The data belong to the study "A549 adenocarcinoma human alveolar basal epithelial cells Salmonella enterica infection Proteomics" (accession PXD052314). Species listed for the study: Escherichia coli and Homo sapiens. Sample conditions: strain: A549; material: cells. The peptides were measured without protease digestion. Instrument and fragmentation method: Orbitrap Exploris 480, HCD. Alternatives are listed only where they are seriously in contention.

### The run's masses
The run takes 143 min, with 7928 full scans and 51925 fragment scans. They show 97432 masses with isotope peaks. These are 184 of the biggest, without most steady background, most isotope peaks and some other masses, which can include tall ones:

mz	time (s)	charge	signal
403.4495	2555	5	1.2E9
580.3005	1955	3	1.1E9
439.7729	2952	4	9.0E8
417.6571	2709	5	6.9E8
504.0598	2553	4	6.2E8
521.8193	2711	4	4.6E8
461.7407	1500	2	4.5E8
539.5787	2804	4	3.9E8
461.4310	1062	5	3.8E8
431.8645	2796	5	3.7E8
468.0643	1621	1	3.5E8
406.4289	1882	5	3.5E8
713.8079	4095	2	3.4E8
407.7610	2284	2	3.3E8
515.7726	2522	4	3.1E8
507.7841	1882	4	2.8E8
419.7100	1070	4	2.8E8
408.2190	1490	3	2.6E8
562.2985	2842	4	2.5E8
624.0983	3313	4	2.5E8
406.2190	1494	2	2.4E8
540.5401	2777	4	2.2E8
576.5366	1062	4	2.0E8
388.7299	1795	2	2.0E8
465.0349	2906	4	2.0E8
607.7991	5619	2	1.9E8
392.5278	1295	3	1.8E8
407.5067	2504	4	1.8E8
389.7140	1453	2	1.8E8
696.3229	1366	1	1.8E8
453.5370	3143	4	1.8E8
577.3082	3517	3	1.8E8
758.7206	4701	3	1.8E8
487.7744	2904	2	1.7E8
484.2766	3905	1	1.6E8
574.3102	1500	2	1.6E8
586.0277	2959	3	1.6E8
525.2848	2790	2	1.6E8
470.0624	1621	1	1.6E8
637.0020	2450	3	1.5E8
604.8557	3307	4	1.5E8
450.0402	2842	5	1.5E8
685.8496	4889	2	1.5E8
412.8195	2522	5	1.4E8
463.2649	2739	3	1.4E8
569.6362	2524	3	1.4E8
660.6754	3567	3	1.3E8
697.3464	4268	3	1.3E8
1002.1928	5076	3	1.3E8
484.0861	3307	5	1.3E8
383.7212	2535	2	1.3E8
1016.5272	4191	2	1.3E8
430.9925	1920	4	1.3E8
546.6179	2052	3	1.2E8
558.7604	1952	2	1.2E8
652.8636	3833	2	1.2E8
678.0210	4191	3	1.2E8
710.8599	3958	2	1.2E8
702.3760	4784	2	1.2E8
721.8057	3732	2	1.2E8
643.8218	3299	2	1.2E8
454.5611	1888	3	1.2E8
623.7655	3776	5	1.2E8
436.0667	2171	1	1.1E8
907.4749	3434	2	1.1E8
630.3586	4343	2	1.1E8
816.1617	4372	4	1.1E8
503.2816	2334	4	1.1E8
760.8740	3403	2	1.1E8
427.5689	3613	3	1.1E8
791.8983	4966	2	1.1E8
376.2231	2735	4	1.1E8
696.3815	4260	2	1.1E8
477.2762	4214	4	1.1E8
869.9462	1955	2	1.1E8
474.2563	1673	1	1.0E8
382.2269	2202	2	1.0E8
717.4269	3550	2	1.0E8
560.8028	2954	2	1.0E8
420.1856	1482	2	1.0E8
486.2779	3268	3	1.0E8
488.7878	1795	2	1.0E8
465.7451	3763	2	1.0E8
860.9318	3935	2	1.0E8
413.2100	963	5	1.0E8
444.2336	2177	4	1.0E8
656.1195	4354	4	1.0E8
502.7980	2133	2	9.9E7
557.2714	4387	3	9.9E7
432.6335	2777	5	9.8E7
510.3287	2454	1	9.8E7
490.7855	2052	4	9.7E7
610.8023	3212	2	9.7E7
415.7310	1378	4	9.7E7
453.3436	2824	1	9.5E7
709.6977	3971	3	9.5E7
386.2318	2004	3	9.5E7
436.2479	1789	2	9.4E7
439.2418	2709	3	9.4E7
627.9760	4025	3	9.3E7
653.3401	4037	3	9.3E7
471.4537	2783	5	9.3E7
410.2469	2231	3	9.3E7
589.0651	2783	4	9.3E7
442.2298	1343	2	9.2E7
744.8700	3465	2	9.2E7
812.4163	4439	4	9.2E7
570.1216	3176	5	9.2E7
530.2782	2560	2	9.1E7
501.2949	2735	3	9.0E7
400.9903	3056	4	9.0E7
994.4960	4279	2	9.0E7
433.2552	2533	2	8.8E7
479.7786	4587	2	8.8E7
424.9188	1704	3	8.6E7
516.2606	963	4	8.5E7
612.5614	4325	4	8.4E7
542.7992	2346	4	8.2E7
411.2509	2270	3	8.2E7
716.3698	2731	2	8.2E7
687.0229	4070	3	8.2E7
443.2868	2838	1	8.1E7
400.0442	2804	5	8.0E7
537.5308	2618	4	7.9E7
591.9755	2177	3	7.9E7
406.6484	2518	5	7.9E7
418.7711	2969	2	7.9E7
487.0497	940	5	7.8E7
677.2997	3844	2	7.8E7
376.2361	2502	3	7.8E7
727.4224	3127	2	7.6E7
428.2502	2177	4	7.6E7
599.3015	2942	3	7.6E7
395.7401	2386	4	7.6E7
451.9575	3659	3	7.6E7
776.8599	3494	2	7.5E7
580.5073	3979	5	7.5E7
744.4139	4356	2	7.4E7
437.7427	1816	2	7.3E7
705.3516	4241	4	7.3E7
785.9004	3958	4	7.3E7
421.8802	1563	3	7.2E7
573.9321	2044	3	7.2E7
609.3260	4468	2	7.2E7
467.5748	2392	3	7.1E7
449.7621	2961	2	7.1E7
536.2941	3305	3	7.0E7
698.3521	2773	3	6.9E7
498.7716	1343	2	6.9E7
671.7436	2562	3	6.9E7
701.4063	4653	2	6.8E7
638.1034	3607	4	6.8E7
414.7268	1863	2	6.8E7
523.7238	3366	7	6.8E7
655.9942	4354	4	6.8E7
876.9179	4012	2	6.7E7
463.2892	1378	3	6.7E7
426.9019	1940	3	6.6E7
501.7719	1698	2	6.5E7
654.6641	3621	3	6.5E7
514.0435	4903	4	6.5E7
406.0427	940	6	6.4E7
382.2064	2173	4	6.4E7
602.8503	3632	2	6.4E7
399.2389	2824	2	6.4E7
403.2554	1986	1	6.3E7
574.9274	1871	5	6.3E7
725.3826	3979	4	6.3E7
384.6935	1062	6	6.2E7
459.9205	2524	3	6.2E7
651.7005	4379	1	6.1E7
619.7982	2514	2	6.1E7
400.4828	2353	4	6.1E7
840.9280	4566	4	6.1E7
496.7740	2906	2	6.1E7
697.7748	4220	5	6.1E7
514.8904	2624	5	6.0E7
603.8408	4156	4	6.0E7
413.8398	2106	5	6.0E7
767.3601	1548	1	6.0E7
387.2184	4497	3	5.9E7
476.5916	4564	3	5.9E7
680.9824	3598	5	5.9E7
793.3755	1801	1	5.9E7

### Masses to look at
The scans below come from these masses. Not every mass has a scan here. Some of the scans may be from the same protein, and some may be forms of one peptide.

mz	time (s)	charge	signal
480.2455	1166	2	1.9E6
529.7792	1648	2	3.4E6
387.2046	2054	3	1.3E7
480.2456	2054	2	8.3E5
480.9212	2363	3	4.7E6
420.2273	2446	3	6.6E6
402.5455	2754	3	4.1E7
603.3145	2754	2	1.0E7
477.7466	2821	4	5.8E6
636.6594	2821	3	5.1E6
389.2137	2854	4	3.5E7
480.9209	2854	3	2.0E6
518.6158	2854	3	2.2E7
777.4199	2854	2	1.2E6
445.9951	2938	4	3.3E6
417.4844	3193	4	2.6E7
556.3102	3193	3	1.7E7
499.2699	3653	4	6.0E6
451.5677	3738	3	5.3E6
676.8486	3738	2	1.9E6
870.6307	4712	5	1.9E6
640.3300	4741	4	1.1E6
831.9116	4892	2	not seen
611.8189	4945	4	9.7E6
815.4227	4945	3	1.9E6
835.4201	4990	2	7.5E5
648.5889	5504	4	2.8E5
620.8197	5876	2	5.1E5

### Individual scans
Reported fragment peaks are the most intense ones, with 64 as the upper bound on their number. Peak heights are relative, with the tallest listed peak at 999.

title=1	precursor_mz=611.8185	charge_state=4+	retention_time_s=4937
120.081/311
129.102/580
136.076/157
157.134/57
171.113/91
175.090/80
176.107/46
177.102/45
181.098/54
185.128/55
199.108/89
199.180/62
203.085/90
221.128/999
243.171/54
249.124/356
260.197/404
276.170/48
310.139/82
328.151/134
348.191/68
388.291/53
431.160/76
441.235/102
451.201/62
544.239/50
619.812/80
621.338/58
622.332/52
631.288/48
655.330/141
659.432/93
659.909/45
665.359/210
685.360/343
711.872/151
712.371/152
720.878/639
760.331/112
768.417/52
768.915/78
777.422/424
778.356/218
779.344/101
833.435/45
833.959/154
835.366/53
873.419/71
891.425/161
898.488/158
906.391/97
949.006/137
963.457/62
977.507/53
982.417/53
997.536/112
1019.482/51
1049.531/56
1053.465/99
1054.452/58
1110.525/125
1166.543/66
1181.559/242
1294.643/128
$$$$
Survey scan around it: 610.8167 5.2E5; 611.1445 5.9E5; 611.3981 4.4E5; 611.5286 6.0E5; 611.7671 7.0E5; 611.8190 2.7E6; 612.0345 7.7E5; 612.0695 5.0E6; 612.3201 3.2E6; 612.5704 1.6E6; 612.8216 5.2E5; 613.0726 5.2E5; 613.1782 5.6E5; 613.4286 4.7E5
Sequence: TFVCPTEIIAFSDRAEEFKKL
Confidence: 99%
Other candidates: none close
Peak assignments: [(260.197, "y2"), (388.291, "y3"), (685.360, "y11^2"), (720.878, "y12^2"), (777.422, "y13^2"), (833.959, "y14^2"), (898.488, "y15^2"), (949.006, "y16^2"), (997.536, "y17^2"), (665.359, "y17^3"), (249.124, "b2"), (348.191, "b3"), (451.201, "b4"), (891.425, "b8"), (243.171, "y2-NH3"), (711.872, "y12-H2O^2"), (712.371, "y12-NH3^2"), (768.417, "y13-H2O^2"), (768.915, "y13-NH3^2"), (631.288, "b6-H2O"), (760.331, "b7-H2O"), (873.419, "b8-H2O"), (221.128, "a2"), (157.134, "int(IA-CO)"), (171.113, "int(PT-CO)"), (175.090, "int(VC-CO)"), (181.098, "int(PT-H2O)"), (185.128, "int(IA)"), (199.108, "int(PT)"), (203.085, "int(VC)"), (276.170, "int(FK)"), (310.139, "int(PTE-H2O)"), (328.151, "int(PTE)"), (431.160, "int(CPTE)"), (441.235, "int(PTEI)"), (120.081, "imm(F)")]

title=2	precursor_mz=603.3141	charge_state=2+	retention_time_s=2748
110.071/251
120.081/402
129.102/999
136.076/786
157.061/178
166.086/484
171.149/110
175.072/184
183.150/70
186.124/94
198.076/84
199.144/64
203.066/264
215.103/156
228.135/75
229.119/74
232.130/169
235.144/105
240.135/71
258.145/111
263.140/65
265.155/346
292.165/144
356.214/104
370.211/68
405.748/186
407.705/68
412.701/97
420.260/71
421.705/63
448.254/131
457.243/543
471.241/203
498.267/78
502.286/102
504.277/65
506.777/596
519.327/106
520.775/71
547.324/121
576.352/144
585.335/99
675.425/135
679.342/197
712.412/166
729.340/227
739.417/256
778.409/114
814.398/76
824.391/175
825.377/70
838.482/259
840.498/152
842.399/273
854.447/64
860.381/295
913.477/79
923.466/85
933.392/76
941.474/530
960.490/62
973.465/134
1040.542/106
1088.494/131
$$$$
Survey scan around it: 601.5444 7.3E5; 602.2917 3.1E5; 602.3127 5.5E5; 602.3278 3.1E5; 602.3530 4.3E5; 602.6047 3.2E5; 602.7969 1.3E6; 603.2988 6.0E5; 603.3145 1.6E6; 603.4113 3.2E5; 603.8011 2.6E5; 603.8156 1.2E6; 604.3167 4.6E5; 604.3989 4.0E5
Sequence: SDYKGKYVVF
Confidence: 99%
Other candidates: none close
Peak assignments: [(166.086, "y1"), (265.155, "y2"), (840.498, "y7"), (502.286, "y8^2"), (203.066, "b2"), (679.342, "b6"), (842.399, "b7"), (421.705, "b7^2"), (941.474, "b8"), (471.241, "b8^2"), (1040.542, "b9"), (520.775, "b9^2"), (824.391, "b7-H2O"), (825.377, "b7-NH3"), (412.701, "b7-H2O^2"), (923.466, "b8-H2O"), (175.072, "a2"), (913.477, "a8"), (171.149, "int(VV-CO)"), (186.124, "int(KG)"), (199.144, "int(VV)"), (235.144, "int(YV-CO)"), (263.140, "int(YV)"), (292.165, "int(YK)"), (448.254, "int(GKYV)"), (120.081, "imm(F)"), (136.076, "imm(Y)")]

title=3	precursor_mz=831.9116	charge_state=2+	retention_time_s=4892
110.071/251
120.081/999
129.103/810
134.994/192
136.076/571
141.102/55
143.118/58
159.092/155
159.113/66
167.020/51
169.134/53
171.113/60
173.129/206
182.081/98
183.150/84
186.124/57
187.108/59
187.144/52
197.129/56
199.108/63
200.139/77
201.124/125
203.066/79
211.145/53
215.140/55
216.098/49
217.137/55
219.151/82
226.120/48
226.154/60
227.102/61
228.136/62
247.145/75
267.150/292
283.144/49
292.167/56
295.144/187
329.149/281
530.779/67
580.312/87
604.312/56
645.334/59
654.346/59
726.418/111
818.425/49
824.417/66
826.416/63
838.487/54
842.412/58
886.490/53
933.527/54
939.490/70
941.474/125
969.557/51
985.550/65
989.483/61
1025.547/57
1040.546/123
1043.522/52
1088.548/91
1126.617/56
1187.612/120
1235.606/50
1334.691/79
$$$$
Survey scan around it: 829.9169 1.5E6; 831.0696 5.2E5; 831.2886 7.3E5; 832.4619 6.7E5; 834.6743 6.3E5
Compared with scan 2, this peptide measures about 457.19 Da heavier. Recurring here: scan 2's b2, b7, b8 and b9.
Sequence: SDYKGKYVVFFFY
Confidence: 99%
Other candidates: none close
Peak assignments: [(182.081, "y1"), (329.149, "y2"), (203.066, "b2"), (842.412, "b7"), (941.474, "b8"), (1040.546, "b9"), (1187.612, "b10"), (1334.691, "b11"), (120.081, "imm(F)"), (136.076, "imm(Y)")]

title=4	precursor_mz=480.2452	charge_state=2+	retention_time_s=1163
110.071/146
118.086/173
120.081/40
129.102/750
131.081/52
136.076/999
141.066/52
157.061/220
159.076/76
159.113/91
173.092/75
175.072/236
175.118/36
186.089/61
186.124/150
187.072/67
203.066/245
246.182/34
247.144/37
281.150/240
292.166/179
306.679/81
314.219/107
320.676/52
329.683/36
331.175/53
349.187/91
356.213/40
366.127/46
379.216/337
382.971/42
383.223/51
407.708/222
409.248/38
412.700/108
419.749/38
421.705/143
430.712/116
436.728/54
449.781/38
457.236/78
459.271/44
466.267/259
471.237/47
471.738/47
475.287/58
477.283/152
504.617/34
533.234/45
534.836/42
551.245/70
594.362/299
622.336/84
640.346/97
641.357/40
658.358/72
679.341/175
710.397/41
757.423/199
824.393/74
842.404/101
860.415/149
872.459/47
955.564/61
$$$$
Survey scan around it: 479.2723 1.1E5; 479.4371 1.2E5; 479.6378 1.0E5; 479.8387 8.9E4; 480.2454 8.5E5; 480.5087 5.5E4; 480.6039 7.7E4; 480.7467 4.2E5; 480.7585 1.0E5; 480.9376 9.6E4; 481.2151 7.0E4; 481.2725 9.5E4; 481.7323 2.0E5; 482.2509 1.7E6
Against scan 2, the neutral mass is about 246.14 Da lighter. Recurring here: scan 2's b2, b6, b7 and b7^2. Moved by the same mass, divided by the ion's charge: that scan's y7 to 594.362 (y5 here), y8^2 to 379.216 (y6^2 here).
Sequence: SDYKGKYV
Confidence: 99%
Other candidates: none close
Peak assignments: [(118.086, "y1"), (281.150, "y2"), (409.248, "y3"), (466.267, "y4"), (594.362, "y5"), (757.423, "y6"), (379.216, "y6^2"), (872.459, "y7"), (436.728, "y7^2"), (203.066, "b2"), (366.127, "b3"), (551.245, "b5"), (679.341, "b6"), (842.404, "b7"), (421.705, "b7^2"), (533.234, "b5-H2O"), (824.393, "b7-H2O"), (412.700, "b7-H2O^2"), (175.072, "a2"), (471.237, "precursor-H2O^2"), (186.124, "int(KG)"), (292.166, "int(YK)"), (314.219, "int(KGK)"), (349.187, "int(YKG)"), (477.283, "int(YKGK)"), (136.076, "imm(Y)"), (471.738, "precursor-H2O^2 isotope")]

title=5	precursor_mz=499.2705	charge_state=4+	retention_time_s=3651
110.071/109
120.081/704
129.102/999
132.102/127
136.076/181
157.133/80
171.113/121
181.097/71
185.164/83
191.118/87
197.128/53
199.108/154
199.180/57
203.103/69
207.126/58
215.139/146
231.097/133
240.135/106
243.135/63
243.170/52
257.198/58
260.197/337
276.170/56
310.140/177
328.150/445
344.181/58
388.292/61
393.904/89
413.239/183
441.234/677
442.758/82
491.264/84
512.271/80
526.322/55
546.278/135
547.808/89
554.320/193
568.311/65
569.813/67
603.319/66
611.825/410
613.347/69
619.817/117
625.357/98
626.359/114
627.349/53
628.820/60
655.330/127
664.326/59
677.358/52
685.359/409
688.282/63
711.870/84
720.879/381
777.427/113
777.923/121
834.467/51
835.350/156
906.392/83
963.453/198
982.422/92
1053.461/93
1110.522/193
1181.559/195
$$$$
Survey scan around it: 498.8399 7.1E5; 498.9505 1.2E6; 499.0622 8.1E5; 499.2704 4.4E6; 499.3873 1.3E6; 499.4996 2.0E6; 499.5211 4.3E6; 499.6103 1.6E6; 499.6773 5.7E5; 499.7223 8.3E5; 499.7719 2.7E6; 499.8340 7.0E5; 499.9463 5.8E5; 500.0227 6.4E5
Compared with scan 1, the neutral mass is about 450.19 Da lighter. Shared peaks include that scan's y2, y3, y11^2, y12^2 and y13^2. Shifted by that mass: that scan's b8 to 441.234 (b4 here).
Sequence: PTEIIAFSDRAEEFKKL
Confidence: 99%
Other candidates: none close
Peak assignments: [(132.102, "y1"), (260.197, "y2"), (388.292, "y3"), (568.311, "y9^2"), (611.825, "y10^2"), (685.359, "y11^2"), (720.879, "y12^2"), (777.427, "y13^2"), (199.108, "b2"), (328.150, "b3"), (441.234, "b4"), (554.320, "b5"), (625.357, "b6"), (243.170, "y2-NH3"), (711.870, "y12-H2O^2"), (181.097, "b2-H2O"), (310.140, "b3-H2O"), (171.113, "a2"), (413.239, "a4"), (526.322, "a5"), (203.103, "int(TE-CO)"), (215.139, "int(EI-CO)"), (231.097, "int(TE)"), (243.135, "int(EI)"), (257.198, "int(KK)"), (276.170, "int(FK)"), (344.181, "int(TEI)"), (120.081, "imm(F)"), (777.923, "y13^2 isotope")]

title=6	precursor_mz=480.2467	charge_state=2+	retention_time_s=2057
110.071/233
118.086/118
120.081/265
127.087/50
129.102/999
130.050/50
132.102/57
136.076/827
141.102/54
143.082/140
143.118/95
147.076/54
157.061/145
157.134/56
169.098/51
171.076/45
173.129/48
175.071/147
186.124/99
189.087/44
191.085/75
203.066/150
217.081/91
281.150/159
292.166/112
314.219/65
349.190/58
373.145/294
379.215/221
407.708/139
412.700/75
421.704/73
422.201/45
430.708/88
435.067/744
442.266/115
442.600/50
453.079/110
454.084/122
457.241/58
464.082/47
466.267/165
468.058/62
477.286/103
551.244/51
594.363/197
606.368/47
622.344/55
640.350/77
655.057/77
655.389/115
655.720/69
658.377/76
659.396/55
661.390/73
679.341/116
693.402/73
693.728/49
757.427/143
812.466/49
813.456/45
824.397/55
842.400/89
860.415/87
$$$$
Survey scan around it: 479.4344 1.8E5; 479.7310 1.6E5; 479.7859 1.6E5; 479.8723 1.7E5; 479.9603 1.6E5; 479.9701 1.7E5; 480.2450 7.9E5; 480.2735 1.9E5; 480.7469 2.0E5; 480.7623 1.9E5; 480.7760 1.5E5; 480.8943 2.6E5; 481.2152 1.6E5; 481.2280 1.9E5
The same precursor as scan 4, but 15 min later. Recurring here: that scan's b7, b7^2, y1, y2, y4, y5, y6 and y6^2.
Sequence: SDYKGKYV
Confidence: 99%
Other candidates: none close
Peak assignments: [(118.086, "y1"), (281.150, "y2"), (466.267, "y4"), (594.363, "y5"), (757.427, "y6"), (379.215, "y6^2"), (203.066, "b2"), (551.244, "b5"), (679.341, "b6"), (842.400, "b7"), (421.704, "b7^2"), (824.397, "b7-H2O"), (412.700, "b7-H2O^2"), (175.071, "a2"), (314.219, "int(KGK)"), (349.190, "int(YKG)"), (477.286, "int(YKGK)"), (136.076, "imm(Y)")]

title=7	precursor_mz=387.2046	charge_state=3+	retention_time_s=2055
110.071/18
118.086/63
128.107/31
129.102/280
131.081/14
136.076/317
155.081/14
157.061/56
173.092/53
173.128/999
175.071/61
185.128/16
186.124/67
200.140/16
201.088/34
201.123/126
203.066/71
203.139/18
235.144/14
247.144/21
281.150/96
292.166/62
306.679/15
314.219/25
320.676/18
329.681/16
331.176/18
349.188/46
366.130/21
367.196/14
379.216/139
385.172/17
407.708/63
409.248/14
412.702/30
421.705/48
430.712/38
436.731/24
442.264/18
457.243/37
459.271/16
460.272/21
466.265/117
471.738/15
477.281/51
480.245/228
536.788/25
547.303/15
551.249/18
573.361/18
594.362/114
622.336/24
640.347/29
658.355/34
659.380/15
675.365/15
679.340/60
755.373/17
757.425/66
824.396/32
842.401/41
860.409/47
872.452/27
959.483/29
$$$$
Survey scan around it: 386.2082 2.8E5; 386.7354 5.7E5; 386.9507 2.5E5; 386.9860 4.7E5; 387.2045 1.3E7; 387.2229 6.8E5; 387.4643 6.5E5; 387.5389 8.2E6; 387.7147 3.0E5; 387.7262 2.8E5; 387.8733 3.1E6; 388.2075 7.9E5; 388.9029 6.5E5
Against scan 6, the neutral mass is about 200.11 Da heavier. Shared peaks include scan 6's y1, y2, y4, y5, y6 and y6^2.
Sequence: SLSDYKGKYV
Confidence: 99%
Other candidates: none close
Peak assignments: [(118.086, "y1"), (281.150, "y2"), (409.248, "y3"), (466.265, "y4"), (594.362, "y5"), (757.425, "y6"), (379.216, "y6^2"), (872.452, "y7"), (436.731, "y7^2"), (959.483, "y8"), (480.245, "y8^2"), (536.788, "y9^2"), (201.123, "b2"), (385.172, "b4-H2O"), (173.128, "a2"), (175.071, "int(SD-CO)"), (186.124, "int(KG)"), (203.066, "int(SD)"), (292.166, "int(YK)"), (314.219, "int(KGK)"), (349.188, "int(YKG)"), (366.130, "int(SDY)"), (477.281, "int(YKGK)"), (136.076, "imm(Y)")]

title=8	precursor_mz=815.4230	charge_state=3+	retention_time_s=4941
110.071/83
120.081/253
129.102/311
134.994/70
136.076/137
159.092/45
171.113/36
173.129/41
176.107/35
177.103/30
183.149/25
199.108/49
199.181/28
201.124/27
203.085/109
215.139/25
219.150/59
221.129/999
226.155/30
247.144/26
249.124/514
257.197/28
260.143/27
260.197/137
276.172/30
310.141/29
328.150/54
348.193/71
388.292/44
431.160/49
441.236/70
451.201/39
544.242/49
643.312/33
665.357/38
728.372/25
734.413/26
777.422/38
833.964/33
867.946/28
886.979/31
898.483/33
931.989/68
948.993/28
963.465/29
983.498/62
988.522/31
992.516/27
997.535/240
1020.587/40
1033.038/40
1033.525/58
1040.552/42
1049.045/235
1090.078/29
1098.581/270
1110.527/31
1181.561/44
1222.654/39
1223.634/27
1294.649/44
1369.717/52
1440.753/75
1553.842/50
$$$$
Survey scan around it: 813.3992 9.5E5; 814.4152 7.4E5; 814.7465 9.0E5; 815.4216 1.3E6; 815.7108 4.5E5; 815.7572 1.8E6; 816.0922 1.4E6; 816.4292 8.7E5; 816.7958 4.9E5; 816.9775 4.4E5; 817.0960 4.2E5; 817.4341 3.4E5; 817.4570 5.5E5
Same neutral mass as scan 1, at another charge and at about the same time. Recurring here: that scan's b3, b4, y2, y3, y13^2, y14^2, y15^2 and y17^2.
Sequence: TFVCPTEIIAFSDRAEEFKKL
Confidence: 99%
Other candidates: none close
Peak assignments: [(260.197, "y2"), (388.292, "y3"), (1020.587, "y8"), (1222.654, "y10"), (1369.717, "y11"), (1440.753, "y12"), (1553.842, "y13"), (777.422, "y13^2"), (833.964, "y14^2"), (898.483, "y15^2"), (997.535, "y17^2"), (1049.045, "y18^2"), (1098.581, "y19^2"), (249.124, "b2"), (348.193, "b3"), (451.201, "b4"), (988.522, "y17-H2O^2"), (221.129, "a2"), (171.113, "int(PT-CO)"), (199.108, "int(PT)"), (203.085, "int(VC)"), (219.150, "int(FV-CO)"), (247.144, "int(FV)"), (257.197, "int(KK)"), (276.172, "int(FK)"), (310.141, "int(PTE-H2O)"), (328.150, "int(PTE)"), (431.160, "int(CPTE)"), (441.236, "int(PTEI)"), (120.081, "imm(F)")]

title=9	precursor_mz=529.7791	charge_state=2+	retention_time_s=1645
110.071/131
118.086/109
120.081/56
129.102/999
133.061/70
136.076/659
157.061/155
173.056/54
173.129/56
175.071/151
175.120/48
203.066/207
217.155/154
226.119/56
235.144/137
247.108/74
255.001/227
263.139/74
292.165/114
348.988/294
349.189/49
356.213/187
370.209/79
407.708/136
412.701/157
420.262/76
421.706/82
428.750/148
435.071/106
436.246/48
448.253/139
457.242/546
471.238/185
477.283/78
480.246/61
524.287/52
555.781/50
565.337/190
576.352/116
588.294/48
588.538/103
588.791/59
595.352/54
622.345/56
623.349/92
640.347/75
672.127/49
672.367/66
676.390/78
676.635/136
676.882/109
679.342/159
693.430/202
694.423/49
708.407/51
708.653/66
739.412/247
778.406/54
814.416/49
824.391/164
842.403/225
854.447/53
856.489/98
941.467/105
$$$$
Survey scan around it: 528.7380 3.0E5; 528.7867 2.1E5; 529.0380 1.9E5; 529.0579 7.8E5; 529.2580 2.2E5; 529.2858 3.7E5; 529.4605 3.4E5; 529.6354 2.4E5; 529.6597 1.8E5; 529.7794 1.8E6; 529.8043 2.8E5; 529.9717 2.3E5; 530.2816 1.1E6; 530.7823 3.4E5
Against scan 6, the neutral mass is about 99.06 Da heavier. The peaks in common include that scan's b2, b6, b7, b7^2 and y1. Moved by the same mass, divided by the ion's charge: that scan's y4 to 565.337 (y5 here), y5 to 693.430 (y6 here), y6 to 856.489 (y7 here), y6^2 to 428.750 (y7^2 here).
Sequence: SDYKGKYVV
Confidence: 99%
Other candidates: none close
Peak assignments: [(118.086, "y1"), (217.155, "y2"), (565.337, "y5"), (693.430, "y6"), (856.489, "y7"), (428.750, "y7^2"), (203.066, "b2"), (679.342, "b6"), (842.403, "b7"), (421.706, "b7^2"), (941.467, "b8"), (471.238, "b8^2"), (824.391, "b7-H2O"), (412.701, "b7-H2O^2"), (175.071, "a2"), (349.189, "int(YKG)"), (448.253, "int(GKYV)"), (477.283, "int(YKGK)"), (136.076, "imm(Y)")]

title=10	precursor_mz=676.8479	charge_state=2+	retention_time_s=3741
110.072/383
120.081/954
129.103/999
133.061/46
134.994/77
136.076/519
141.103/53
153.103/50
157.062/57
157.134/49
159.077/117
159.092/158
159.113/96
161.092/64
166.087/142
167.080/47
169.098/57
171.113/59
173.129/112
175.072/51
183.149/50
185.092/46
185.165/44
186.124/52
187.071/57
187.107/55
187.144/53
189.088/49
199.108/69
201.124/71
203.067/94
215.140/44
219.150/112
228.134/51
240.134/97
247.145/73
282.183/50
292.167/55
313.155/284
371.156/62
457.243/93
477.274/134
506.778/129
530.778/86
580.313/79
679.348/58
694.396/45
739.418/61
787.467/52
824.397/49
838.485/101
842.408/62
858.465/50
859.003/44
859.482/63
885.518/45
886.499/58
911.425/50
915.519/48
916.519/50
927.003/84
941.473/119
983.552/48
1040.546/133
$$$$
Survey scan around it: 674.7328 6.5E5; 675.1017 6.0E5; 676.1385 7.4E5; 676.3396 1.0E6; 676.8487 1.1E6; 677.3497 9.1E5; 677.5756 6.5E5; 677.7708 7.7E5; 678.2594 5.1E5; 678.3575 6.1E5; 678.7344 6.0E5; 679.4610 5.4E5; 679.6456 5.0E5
Compared with scan 2, this peptide measures about 147.07 Da heavier. The peaks in common include that scan's b2, b6, b7, b8, b9 and y1.
Sequence: SDYKGKYVVFF
Confidence: 99%
Other candidates: none close
Peak assignments: [(166.087, "y1"), (313.155, "y2"), (859.482, "y7"), (203.067, "b2"), (679.348, "b6"), (842.408, "b7"), (941.473, "b8"), (1040.546, "b9"), (824.397, "b7-H2O"), (175.072, "a2"), (120.081, "imm(F)"), (136.076, "imm(Y)")]

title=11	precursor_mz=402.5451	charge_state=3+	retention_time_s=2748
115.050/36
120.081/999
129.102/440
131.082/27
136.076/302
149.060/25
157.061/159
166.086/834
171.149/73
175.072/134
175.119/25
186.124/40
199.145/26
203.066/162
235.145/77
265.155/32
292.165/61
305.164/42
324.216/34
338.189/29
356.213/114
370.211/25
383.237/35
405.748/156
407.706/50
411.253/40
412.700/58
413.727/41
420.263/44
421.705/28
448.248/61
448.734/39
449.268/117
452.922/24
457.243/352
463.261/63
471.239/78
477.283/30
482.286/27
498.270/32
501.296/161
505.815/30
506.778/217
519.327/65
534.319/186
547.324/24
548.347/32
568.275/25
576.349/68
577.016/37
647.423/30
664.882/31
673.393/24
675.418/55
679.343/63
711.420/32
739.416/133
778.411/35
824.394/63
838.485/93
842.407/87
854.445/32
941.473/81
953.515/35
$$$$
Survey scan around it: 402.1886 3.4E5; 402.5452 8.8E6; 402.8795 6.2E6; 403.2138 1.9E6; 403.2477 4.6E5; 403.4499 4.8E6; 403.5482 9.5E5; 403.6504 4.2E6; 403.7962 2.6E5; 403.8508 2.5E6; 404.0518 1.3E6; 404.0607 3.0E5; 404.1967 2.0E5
Same neutral mass as scan 2, at another charge and at about the same time. The peaks in common include scan 2's b2, b6, b7, b7^2, b8, b8^2, y1 and y2.
Sequence: SDYKGKYVVF
Confidence: 99%
Other candidates: none close
Peak assignments: [(166.086, "y1"), (265.155, "y2"), (203.066, "b2"), (679.343, "b6"), (842.407, "b7"), (421.705, "b7^2"), (941.473, "b8"), (471.239, "b8^2"), (824.394, "b7-H2O"), (412.700, "b7-H2O^2"), (175.072, "a2"), (171.149, "int(VV-CO)"), (186.124, "int(KG)"), (199.145, "int(VV)"), (292.165, "int(YK)"), (477.283, "int(YKGK)"), (120.081, "imm(F)"), (136.076, "imm(Y)")]

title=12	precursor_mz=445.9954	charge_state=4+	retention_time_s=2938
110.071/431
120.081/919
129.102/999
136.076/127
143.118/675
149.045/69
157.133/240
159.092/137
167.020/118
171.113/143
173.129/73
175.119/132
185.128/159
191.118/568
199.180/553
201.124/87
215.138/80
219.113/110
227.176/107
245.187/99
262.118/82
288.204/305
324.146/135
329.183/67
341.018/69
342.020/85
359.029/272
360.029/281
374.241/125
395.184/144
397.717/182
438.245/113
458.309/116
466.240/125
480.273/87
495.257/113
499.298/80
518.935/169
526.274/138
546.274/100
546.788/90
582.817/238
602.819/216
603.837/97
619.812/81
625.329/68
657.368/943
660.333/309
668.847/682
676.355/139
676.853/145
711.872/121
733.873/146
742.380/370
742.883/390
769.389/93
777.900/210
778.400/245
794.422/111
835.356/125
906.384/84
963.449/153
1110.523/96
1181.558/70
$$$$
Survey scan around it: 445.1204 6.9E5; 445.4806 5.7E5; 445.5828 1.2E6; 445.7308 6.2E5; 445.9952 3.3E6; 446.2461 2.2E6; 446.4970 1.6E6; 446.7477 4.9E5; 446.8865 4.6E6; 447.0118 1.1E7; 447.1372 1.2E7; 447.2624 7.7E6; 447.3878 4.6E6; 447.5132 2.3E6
Sequence: IIAFSDRAEEFKKLN
Confidence: 90%
Other candidates: none close
Peak assignments: [(374.241, "y3"), (625.329, "y10^2"), (668.847, "y11^2"), (742.380, "y12^2"), (495.257, "y12^3"), (777.900, "y13^2"), (518.935, "y13^3"), (227.176, "b2"), (660.333, "y11-NH3^2"), (733.873, "y12-NH3^2"), (769.389, "y13-NH3^2"), (199.180, "a2"), (120.081, "imm(F)"), (742.883, "y12^2 isotope"), (778.400, "y13^2 isotope")]

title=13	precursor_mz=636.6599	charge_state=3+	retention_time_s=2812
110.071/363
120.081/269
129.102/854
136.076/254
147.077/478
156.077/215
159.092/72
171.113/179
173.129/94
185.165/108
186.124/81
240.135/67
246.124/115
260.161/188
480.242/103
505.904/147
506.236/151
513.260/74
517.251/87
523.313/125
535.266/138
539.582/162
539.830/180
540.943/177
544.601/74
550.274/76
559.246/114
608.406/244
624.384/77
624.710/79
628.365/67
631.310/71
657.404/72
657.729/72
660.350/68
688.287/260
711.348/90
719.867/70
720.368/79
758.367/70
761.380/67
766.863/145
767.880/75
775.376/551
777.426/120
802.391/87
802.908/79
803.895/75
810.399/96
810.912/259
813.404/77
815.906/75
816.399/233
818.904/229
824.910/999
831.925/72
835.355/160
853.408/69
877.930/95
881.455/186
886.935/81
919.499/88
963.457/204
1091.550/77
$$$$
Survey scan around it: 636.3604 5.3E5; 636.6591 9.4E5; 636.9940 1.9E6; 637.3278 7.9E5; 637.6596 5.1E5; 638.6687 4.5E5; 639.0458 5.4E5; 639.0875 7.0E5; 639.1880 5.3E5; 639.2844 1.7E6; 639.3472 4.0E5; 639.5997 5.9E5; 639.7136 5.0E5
Sequence: SDRAEEFKKLNCQVIGA
Confidence: 99%
Other candidates: none close
Peak assignments: [(147.077, "y2"), (260.161, "y3"), (559.246, "b5"), (688.287, "b6"), (835.355, "b7"), (963.457, "b8"), (1091.550, "b9"), (711.348, "b12^2"), (775.376, "b13^2"), (824.910, "b14^2"), (881.455, "b15^2"), (766.863, "b13-NH3^2"), (815.906, "b14-H2O^2"), (816.399, "b14-NH3^2"), (120.081, "imm(F)")]

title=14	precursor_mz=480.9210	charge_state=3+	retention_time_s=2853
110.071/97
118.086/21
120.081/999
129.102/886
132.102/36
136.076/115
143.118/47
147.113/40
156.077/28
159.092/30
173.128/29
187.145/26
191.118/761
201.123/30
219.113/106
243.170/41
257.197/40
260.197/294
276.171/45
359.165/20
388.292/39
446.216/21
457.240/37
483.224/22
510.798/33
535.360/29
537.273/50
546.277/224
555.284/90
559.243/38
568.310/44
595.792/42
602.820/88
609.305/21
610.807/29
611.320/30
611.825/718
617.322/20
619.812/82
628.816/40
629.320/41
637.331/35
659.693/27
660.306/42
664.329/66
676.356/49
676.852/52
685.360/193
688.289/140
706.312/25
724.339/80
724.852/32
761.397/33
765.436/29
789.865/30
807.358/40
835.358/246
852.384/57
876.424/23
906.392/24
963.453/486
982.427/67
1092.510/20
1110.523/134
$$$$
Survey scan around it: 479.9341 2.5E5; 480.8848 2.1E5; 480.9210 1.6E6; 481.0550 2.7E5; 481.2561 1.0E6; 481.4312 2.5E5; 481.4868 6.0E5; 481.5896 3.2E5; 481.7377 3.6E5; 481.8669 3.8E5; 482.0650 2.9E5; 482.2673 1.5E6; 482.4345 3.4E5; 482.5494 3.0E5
Against scan 5, the neutral mass is about 553.31 Da lighter. Recurring here: scan 5's y1, y2, y3, y9^2, y10^2 and y11^2.
Sequence: AFSDRAEEFKKL
Confidence: 99%
Other candidates: none close
Peak assignments: [(132.102, "y1"), (260.197, "y2"), (388.292, "y3"), (535.360, "y4"), (510.798, "y8^2"), (568.310, "y9^2"), (611.825, "y10^2"), (685.360, "y11^2"), (457.240, "y11^3"), (219.113, "b2"), (906.392, "b8"), (243.170, "y2-NH3"), (602.820, "y10-H2O^2"), (676.356, "y11-H2O^2"), (676.852, "y11-NH3^2"), (191.118, "a2"), (257.197, "int(KK)"), (276.171, "int(FK)"), (359.165, "int(SDR)"), (120.081, "imm(F)")]

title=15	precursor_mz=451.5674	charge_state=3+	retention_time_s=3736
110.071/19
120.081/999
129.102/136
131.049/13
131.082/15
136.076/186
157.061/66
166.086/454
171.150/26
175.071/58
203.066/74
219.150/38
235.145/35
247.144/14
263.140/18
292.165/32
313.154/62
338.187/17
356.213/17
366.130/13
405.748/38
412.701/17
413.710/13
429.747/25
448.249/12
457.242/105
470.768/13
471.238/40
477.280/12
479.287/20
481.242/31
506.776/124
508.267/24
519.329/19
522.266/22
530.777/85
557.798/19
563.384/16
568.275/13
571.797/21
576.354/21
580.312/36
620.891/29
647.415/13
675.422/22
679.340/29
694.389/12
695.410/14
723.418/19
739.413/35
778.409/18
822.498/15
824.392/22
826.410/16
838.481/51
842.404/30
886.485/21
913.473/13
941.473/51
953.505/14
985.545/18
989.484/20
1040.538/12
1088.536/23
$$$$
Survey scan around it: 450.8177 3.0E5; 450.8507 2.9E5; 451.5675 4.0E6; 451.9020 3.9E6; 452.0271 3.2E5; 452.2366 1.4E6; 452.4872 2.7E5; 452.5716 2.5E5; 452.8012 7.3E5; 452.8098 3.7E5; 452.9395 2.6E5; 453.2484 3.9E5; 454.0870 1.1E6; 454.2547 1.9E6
The same neutral mass as scan 10, at another charge and at about the same time. The peaks in common include scan 10's b2, b6, b7, b8, b9, y1 and y2.
Sequence: SDYKGKYVVFF
Confidence: 99%
Other candidates: none close
Peak assignments: [(166.086, "y1"), (313.154, "y2"), (203.066, "b2"), (366.130, "b3"), (679.340, "b6"), (842.404, "b7"), (941.473, "b8"), (471.238, "b8^2"), (1040.538, "b9"), (824.392, "b7-H2O"), (412.701, "b7-H2O^2"), (175.071, "a2"), (913.473, "a8"), (219.150, "int(VF-CO)"), (235.145, "int(YV-CO)"), (247.144, "int(VF)"), (263.140, "int(YV)"), (292.165, "int(YK)"), (477.280, "int(YKGK)"), (120.081, "imm(F)"), (136.076, "imm(Y)")]

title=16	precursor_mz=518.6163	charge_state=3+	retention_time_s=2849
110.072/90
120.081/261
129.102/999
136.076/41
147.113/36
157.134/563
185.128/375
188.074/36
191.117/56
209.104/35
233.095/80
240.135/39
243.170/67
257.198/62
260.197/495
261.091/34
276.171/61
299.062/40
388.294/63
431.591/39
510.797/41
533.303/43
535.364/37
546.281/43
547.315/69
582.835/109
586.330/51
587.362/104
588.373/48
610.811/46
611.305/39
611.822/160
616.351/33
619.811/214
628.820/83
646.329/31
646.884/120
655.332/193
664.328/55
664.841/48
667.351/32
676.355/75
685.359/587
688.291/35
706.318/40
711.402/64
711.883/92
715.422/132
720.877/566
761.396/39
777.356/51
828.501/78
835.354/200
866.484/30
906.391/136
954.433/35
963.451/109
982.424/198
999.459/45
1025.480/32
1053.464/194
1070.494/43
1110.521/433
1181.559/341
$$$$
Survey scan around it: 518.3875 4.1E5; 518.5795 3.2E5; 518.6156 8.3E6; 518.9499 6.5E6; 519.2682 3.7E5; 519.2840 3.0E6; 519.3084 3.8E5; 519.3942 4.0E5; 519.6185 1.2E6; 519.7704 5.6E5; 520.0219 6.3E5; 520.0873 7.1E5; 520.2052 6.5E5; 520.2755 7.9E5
Against scan 14, this peptide measures about 113.09 Da heavier. Recurring here: scan 14's y2, y3, y4, y8^2, y10^2 and y11^2.
Sequence: IAFSDRAEEFKKL
Confidence: 99%
Other candidates: none close
Peak assignments: [(260.197, "y2"), (388.294, "y3"), (535.364, "y4"), (510.797, "y8^2"), (611.822, "y10^2"), (685.359, "y11^2"), (720.877, "y12^2"), (185.128, "b2"), (761.396, "b7"), (711.883, "b12^2"), (243.170, "y2-NH3"), (676.355, "y11-H2O^2"), (157.134, "a2"), (120.081, "imm(F)")]

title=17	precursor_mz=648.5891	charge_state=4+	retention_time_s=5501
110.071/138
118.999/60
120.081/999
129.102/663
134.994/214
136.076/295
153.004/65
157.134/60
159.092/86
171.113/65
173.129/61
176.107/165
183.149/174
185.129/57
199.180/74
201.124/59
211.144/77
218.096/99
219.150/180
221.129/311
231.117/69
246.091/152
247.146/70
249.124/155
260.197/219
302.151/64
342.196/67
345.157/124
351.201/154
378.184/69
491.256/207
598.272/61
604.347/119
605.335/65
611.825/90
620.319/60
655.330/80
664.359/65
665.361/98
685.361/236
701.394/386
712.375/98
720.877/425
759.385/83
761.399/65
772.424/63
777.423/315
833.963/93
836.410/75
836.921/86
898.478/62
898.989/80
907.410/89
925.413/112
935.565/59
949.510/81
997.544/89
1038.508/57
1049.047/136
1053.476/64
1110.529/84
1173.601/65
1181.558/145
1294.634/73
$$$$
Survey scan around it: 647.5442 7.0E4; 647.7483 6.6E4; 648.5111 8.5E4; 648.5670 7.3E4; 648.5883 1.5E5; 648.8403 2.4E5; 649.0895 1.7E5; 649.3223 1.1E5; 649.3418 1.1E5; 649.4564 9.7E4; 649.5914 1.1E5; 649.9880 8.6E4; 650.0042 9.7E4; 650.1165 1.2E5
Relative to scan 8, the neutral mass is about 147.08 Da heavier. Recurring here: scan 8's y2, y13^2, y14^2, y15^2, y17^2 and y18^2. Moved by the same mass: scan 8's b4 to 598.272 (b5 here).
Sequence: FTFVCPTEIIAFSDRAEEFKKL
Confidence: 90%
Other candidates: none close
Peak assignments: [(260.197, "y2"), (611.825, "y10^2"), (685.361, "y11^2"), (720.877, "y12^2"), (777.423, "y13^2"), (833.963, "y14^2"), (898.478, "y15^2"), (997.544, "y17^2"), (665.361, "y17^3"), (1049.047, "y18^2"), (249.124, "b2"), (598.272, "b5"), (925.413, "b8"), (1038.508, "b9"), (712.375, "y12-NH3^2"), (231.117, "b2-H2O"), (378.184, "b3-H2O"), (907.410, "b8-H2O"), (221.129, "a2"), (157.134, "int(IA-CO)"), (185.129, "int(IA)"), (219.150, "int(FV-CO)"), (247.146, "int(FV)"), (120.081, "imm(F)")]

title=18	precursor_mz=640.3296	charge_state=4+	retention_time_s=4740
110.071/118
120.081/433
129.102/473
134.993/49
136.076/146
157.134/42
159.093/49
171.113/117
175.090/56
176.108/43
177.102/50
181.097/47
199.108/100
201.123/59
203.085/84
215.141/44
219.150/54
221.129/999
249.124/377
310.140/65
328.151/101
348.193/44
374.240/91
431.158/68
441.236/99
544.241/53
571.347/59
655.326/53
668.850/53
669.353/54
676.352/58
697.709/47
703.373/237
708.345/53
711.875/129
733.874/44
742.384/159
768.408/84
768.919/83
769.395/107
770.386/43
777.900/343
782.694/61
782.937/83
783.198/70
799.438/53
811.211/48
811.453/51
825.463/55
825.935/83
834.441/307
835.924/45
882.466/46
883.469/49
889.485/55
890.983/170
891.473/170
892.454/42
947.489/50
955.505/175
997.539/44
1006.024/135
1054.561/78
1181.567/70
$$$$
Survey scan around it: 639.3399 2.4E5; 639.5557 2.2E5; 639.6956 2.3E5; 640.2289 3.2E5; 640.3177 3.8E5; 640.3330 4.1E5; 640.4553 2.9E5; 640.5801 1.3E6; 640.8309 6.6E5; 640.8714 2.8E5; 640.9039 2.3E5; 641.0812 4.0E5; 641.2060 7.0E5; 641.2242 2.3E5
Against scan 8, this peptide measures about 114.04 Da heavier. Shared peaks include scan 8's b2 and b3. Shifted by that mass, divided by the ion's charge: that scan's y2 to 374.240 (y3 here), y13^2 to 834.441 (y14^2 here), y14^2 to 890.983 (y15^2 here), y15^2 to 955.505 (y16^2 here), y17^2 to 1054.561 (y18^2 here).
Sequence: TFVCPTEIIAFSDRAEEFKKLN
Confidence: 99%
Other candidates: none close
Peak assignments: [(374.240, "y3"), (668.850, "y11^2"), (742.384, "y12^2"), (777.900, "y13^2"), (834.441, "y14^2"), (890.983, "y15^2"), (955.505, "y16^2"), (1006.024, "y17^2"), (1054.561, "y18^2"), (703.373, "y18^3"), (249.124, "b2"), (348.193, "b3"), (889.485, "y7-H2O"), (733.874, "y12-NH3^2"), (769.395, "y13-NH3^2"), (825.935, "y14-NH3^2"), (882.466, "y15-NH3^2"), (221.129, "a2"), (171.113, "int(PT-CO)"), (175.090, "int(VC-CO)"), (181.097, "int(PT-H2O)"), (199.108, "int(PT)"), (203.085, "int(VC)"), (310.140, "int(PTE-H2O)"), (328.151, "int(PTE)"), (431.158, "int(CPTE)"), (441.236, "int(PTEI)"), (120.081, "imm(F)"), (669.353, "y11^2 isotope")]

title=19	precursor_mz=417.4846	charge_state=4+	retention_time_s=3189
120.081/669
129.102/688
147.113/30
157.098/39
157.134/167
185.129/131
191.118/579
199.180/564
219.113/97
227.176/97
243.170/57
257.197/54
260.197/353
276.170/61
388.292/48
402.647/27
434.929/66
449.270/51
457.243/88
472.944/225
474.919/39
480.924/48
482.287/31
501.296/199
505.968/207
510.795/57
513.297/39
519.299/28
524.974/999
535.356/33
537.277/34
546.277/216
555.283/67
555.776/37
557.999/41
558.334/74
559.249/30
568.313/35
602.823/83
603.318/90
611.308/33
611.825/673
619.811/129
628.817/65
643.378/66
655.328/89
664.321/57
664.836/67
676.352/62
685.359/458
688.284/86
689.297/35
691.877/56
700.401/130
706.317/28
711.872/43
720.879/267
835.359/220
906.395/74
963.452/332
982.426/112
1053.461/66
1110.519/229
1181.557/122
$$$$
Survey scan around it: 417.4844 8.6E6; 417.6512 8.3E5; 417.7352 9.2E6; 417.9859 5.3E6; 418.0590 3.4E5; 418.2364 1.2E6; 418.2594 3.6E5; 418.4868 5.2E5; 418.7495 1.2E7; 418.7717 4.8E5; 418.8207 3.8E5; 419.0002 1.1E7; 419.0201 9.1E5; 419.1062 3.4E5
Relative to scan 16, this peptide measures about 113.08 Da heavier. Recurring here: that scan's y2, y3, y4, y8^2, y10^2, y11^2 and y12^2.
Sequence: IIAFSDRAEEFKKL
Confidence: 99%
Other candidates: none close
Peak assignments: [(260.197, "y2"), (388.292, "y3"), (535.356, "y4"), (510.795, "y8^2"), (568.313, "y9^2"), (611.825, "y10^2"), (685.359, "y11^2"), (457.243, "y11^3"), (720.879, "y12^2"), (480.924, "y12^3"), (227.176, "b2"), (243.170, "y2-NH3"), (602.823, "y10-H2O^2"), (603.318, "y10-NH3^2"), (676.352, "y11-H2O^2"), (711.872, "y12-H2O^2"), (199.180, "a2"), (120.081, "imm(F)")]

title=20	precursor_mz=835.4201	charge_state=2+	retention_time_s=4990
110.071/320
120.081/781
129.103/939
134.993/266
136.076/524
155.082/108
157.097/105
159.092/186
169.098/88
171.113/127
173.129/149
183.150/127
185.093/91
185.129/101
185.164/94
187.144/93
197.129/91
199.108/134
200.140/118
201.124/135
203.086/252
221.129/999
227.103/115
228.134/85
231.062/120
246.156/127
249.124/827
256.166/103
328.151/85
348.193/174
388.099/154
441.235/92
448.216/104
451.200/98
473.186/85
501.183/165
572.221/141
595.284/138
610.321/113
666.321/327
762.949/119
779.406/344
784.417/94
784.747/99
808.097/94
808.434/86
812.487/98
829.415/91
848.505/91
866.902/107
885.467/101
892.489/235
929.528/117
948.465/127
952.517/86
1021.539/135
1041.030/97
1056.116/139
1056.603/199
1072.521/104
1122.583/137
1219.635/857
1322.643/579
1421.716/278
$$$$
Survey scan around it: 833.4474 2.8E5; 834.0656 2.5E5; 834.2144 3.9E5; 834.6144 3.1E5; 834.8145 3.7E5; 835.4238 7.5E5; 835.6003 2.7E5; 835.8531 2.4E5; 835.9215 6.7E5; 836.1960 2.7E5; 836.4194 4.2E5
Relative to scan 1, the neutral mass is about 774.42 Da lighter. Shared peaks include scan 1's b2, b3 and b4. Shifted by that mass, divided by the ion's charge: scan 1's y17^2 to 610.321 (y11^2 here).
Sequence: TFVCPTEIIAFSDRA
Confidence: 99%
Other candidates: none close
Peak assignments: [(246.156, "y2"), (448.216, "y4"), (595.284, "y5"), (666.321, "y6"), (779.406, "y7"), (892.489, "y8"), (1021.539, "y9"), (1122.583, "y10"), (1219.635, "y11"), (610.321, "y11^2"), (1322.643, "y12"), (1421.716, "y13"), (249.124, "b2"), (348.193, "b3"), (451.200, "b4"), (221.129, "a2"), (171.113, "int(PT-CO)"), (185.129, "int(IA)"), (199.108, "int(PT)"), (203.086, "int(VC)"), (328.151, "int(PTE)"), (441.235, "int(PTEI)"), (120.081, "imm(F)")]

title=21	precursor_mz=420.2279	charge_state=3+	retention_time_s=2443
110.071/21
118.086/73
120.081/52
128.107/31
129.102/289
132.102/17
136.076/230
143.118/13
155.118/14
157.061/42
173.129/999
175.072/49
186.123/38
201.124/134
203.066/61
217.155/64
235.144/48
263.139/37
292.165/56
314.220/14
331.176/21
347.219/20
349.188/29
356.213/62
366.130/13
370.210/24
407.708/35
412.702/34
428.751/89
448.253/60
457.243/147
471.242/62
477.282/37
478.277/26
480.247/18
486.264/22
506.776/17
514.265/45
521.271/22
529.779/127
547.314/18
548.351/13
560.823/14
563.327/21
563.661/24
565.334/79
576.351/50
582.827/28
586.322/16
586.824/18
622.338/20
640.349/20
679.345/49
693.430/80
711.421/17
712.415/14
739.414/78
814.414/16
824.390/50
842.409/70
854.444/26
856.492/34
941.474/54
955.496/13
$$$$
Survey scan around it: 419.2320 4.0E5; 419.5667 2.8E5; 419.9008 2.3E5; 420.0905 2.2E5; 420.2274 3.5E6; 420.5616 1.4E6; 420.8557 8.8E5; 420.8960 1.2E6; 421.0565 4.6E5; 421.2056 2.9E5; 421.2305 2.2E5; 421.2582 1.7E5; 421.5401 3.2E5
Compared with scan 7, the neutral mass is about 99.07 Da heavier. Shared peaks include scan 7's b2 and y1. Moved by the same mass, divided by the ion's charge: scan 7's y4 to 565.334 (y5 here), y5 to 693.430 (y6 here), y6 to 856.492 (y7 here), y6^2 to 428.751 (y7^2 here), y7^2 to 486.264 (y8^2 here).
Sequence: SLSDYKGKYVV
Confidence: 99%
Other candidates: none close
Peak assignments: [(118.086, "y1"), (217.155, "y2"), (565.334, "y5"), (693.430, "y6"), (347.219, "y6^2"), (856.492, "y7"), (428.751, "y7^2"), (486.264, "y8^2"), (529.779, "y9^2"), (586.322, "y10^2"), (201.124, "b2"), (521.271, "y9-NH3^2"), (173.129, "a2"), (175.072, "int(SD-CO)"), (186.123, "int(KG)"), (203.066, "int(SD)"), (235.144, "int(YV-CO)"), (263.139, "int(YV)"), (292.165, "int(YK)"), (314.220, "int(KGK)"), (349.188, "int(YKG)"), (366.130, "int(SDY)"), (448.253, "int(GKYV)"), (477.282, "int(YKGK)"), (136.076, "imm(Y)"), (586.824, "y10^2 isotope")]

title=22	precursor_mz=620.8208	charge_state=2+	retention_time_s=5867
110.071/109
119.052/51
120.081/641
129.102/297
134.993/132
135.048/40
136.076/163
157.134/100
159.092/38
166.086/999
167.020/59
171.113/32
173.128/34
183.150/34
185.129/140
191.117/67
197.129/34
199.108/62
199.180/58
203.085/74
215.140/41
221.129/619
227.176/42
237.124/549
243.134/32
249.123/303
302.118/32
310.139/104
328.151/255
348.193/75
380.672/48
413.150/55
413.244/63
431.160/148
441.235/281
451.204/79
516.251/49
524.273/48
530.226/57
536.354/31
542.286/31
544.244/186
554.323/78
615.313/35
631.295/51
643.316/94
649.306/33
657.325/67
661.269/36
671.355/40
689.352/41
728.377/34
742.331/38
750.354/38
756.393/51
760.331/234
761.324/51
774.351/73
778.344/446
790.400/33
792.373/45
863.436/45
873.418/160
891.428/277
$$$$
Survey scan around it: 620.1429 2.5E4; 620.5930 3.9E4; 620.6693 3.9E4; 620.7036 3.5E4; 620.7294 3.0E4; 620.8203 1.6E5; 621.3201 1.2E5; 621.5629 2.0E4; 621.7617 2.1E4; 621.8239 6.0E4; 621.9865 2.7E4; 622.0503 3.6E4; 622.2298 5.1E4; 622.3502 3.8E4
Relative to scan 20, the neutral mass is about 429.20 Da lighter. Shared peaks include scan 20's b2, b3 and b4. Shifted by that mass: that scan's y5 to 166.086 (y1 here), y6 to 237.124 (y2 here).
Sequence: TFVCPTEIIAF
Confidence: 98%
Other candidates: none close
Peak assignments: [(166.086, "y1"), (237.124, "y2"), (249.123, "b2"), (348.193, "b3"), (451.204, "b4"), (649.306, "b6"), (778.344, "b7"), (891.428, "b8"), (631.295, "b6-H2O"), (760.331, "b7-H2O"), (873.418, "b8-H2O"), (221.129, "a2"), (750.354, "a7"), (863.436, "a8"), (157.134, "int(IA-CO)"), (171.113, "int(PT-CO)"), (185.129, "int(IA)"), (199.108, "int(PT)"), (199.180, "int(II-CO)"), (203.085, "int(VC)"), (215.140, "int(EI-CO)"), (227.176, "int(II)"), (243.134, "int(EI)"), (302.118, "int(CPT)"), (310.139, "int(PTE-H2O)"), (328.151, "int(PTE)"), (431.160, "int(CPTE)"), (441.235, "int(PTEI)"), (120.081, "imm(F)")]

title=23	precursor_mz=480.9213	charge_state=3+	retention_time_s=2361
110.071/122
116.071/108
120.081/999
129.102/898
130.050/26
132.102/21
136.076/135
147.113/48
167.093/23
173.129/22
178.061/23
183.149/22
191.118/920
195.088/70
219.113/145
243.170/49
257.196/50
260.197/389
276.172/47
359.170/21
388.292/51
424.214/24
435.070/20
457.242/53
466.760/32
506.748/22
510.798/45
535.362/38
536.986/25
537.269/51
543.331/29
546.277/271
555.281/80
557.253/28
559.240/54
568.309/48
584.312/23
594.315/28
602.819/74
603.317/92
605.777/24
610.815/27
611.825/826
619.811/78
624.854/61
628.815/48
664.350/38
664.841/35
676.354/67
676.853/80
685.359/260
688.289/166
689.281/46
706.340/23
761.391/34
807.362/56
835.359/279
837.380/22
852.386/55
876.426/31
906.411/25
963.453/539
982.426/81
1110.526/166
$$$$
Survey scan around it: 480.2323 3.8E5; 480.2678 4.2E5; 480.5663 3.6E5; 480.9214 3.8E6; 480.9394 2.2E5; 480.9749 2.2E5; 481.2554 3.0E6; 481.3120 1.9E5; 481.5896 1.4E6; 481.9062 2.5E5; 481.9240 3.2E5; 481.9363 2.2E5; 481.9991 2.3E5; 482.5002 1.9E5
The same precursor as scan 14, but 8 min earlier. Recurring here: that scan's y2, y3, y4, y8^2, y9^2, y10^2, y11^2 and y11^3.
Sequence: AFSDRAEEFKKL
Confidence: 99%
Other candidates: none close
Peak assignments: [(132.102, "y1"), (260.197, "y2"), (388.292, "y3"), (535.362, "y4"), (510.798, "y8^2"), (568.309, "y9^2"), (611.825, "y10^2"), (685.359, "y11^2"), (457.242, "y11^3"), (219.113, "b2"), (243.170, "y2-NH3"), (602.819, "y10-H2O^2"), (603.317, "y10-NH3^2"), (676.354, "y11-H2O^2"), (191.118, "a2"), (257.196, "int(KK)"), (276.172, "int(FK)"), (359.170, "int(SDR)"), (120.081, "imm(F)"), (676.853, "y11-H2O^2 isotope")]

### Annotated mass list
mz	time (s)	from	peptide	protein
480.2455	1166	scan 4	SDYKGKYV	PRDX1 (or a close relative)
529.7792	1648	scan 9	SDYKGKYVV	PRDX1 (or a close relative)
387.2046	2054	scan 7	SLSDYKGKYV	PRDX1
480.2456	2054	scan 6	SDYKGKYV	PRDX1 (or a close relative)
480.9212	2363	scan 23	AFSDRAEEFKKL	PRDX1
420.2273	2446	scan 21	SLSDYKGKYVV	PRDX1
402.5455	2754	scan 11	SDYKGKYVVF	PRDX1
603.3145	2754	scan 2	SDYKGKYVVF	PRDX1
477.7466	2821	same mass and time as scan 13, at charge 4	SDRAEEFKKLNCQVIGA	PRDX1
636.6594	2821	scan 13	SDRAEEFKKLNCQVIGA	PRDX1
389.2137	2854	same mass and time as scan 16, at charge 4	IAFSDRAEEFKKL	PRDX1
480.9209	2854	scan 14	AFSDRAEEFKKL	PRDX1
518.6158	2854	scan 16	IAFSDRAEEFKKL	PRDX1
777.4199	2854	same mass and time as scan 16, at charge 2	IAFSDRAEEFKKL	PRDX1
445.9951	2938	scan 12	IIAFSDRAEEFKKLN	PRDX1
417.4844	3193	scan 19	IIAFSDRAEEFKKL	PRDX1
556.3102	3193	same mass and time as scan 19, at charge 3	IIAFSDRAEEFKKL	PRDX1
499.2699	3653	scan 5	PTEIIAFSDRAEEFKKL	PRDX1
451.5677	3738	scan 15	SDYKGKYVVFF	PRDX1
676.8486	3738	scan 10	SDYKGKYVVFF	PRDX1
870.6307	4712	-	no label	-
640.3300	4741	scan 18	TFVCPTEIIAFSDRAEEFKKLN	PRDX1
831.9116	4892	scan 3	SDYKGKYVVFFFY	PRDX1
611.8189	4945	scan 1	TFVCPTEIIAFSDRAEEFKKL	PRDX1
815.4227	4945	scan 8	TFVCPTEIIAFSDRAEEFKKL	PRDX1
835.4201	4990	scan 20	TFVCPTEIIAFSDRA	PRDX1
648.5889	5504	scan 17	FTFVCPTEIIAFSDRAEEFKKL	PRDX1
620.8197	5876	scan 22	TFVCPTEIIAF	PRDX1 (or a close relative)

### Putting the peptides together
- Scans 1, 2, 3, 4, 5, 6, 7, 8, 9, 10, 11, 12, 13, 14, 15, 16, 17, 18, 19, 20, 21, 22 and 23: 18 peptides of Peroxiredoxin-1 (PRDX1, Q06830). These scans cover residues 30-44 and 48-76 of its 199 residues. 3 of the peptides could also come from a close relative.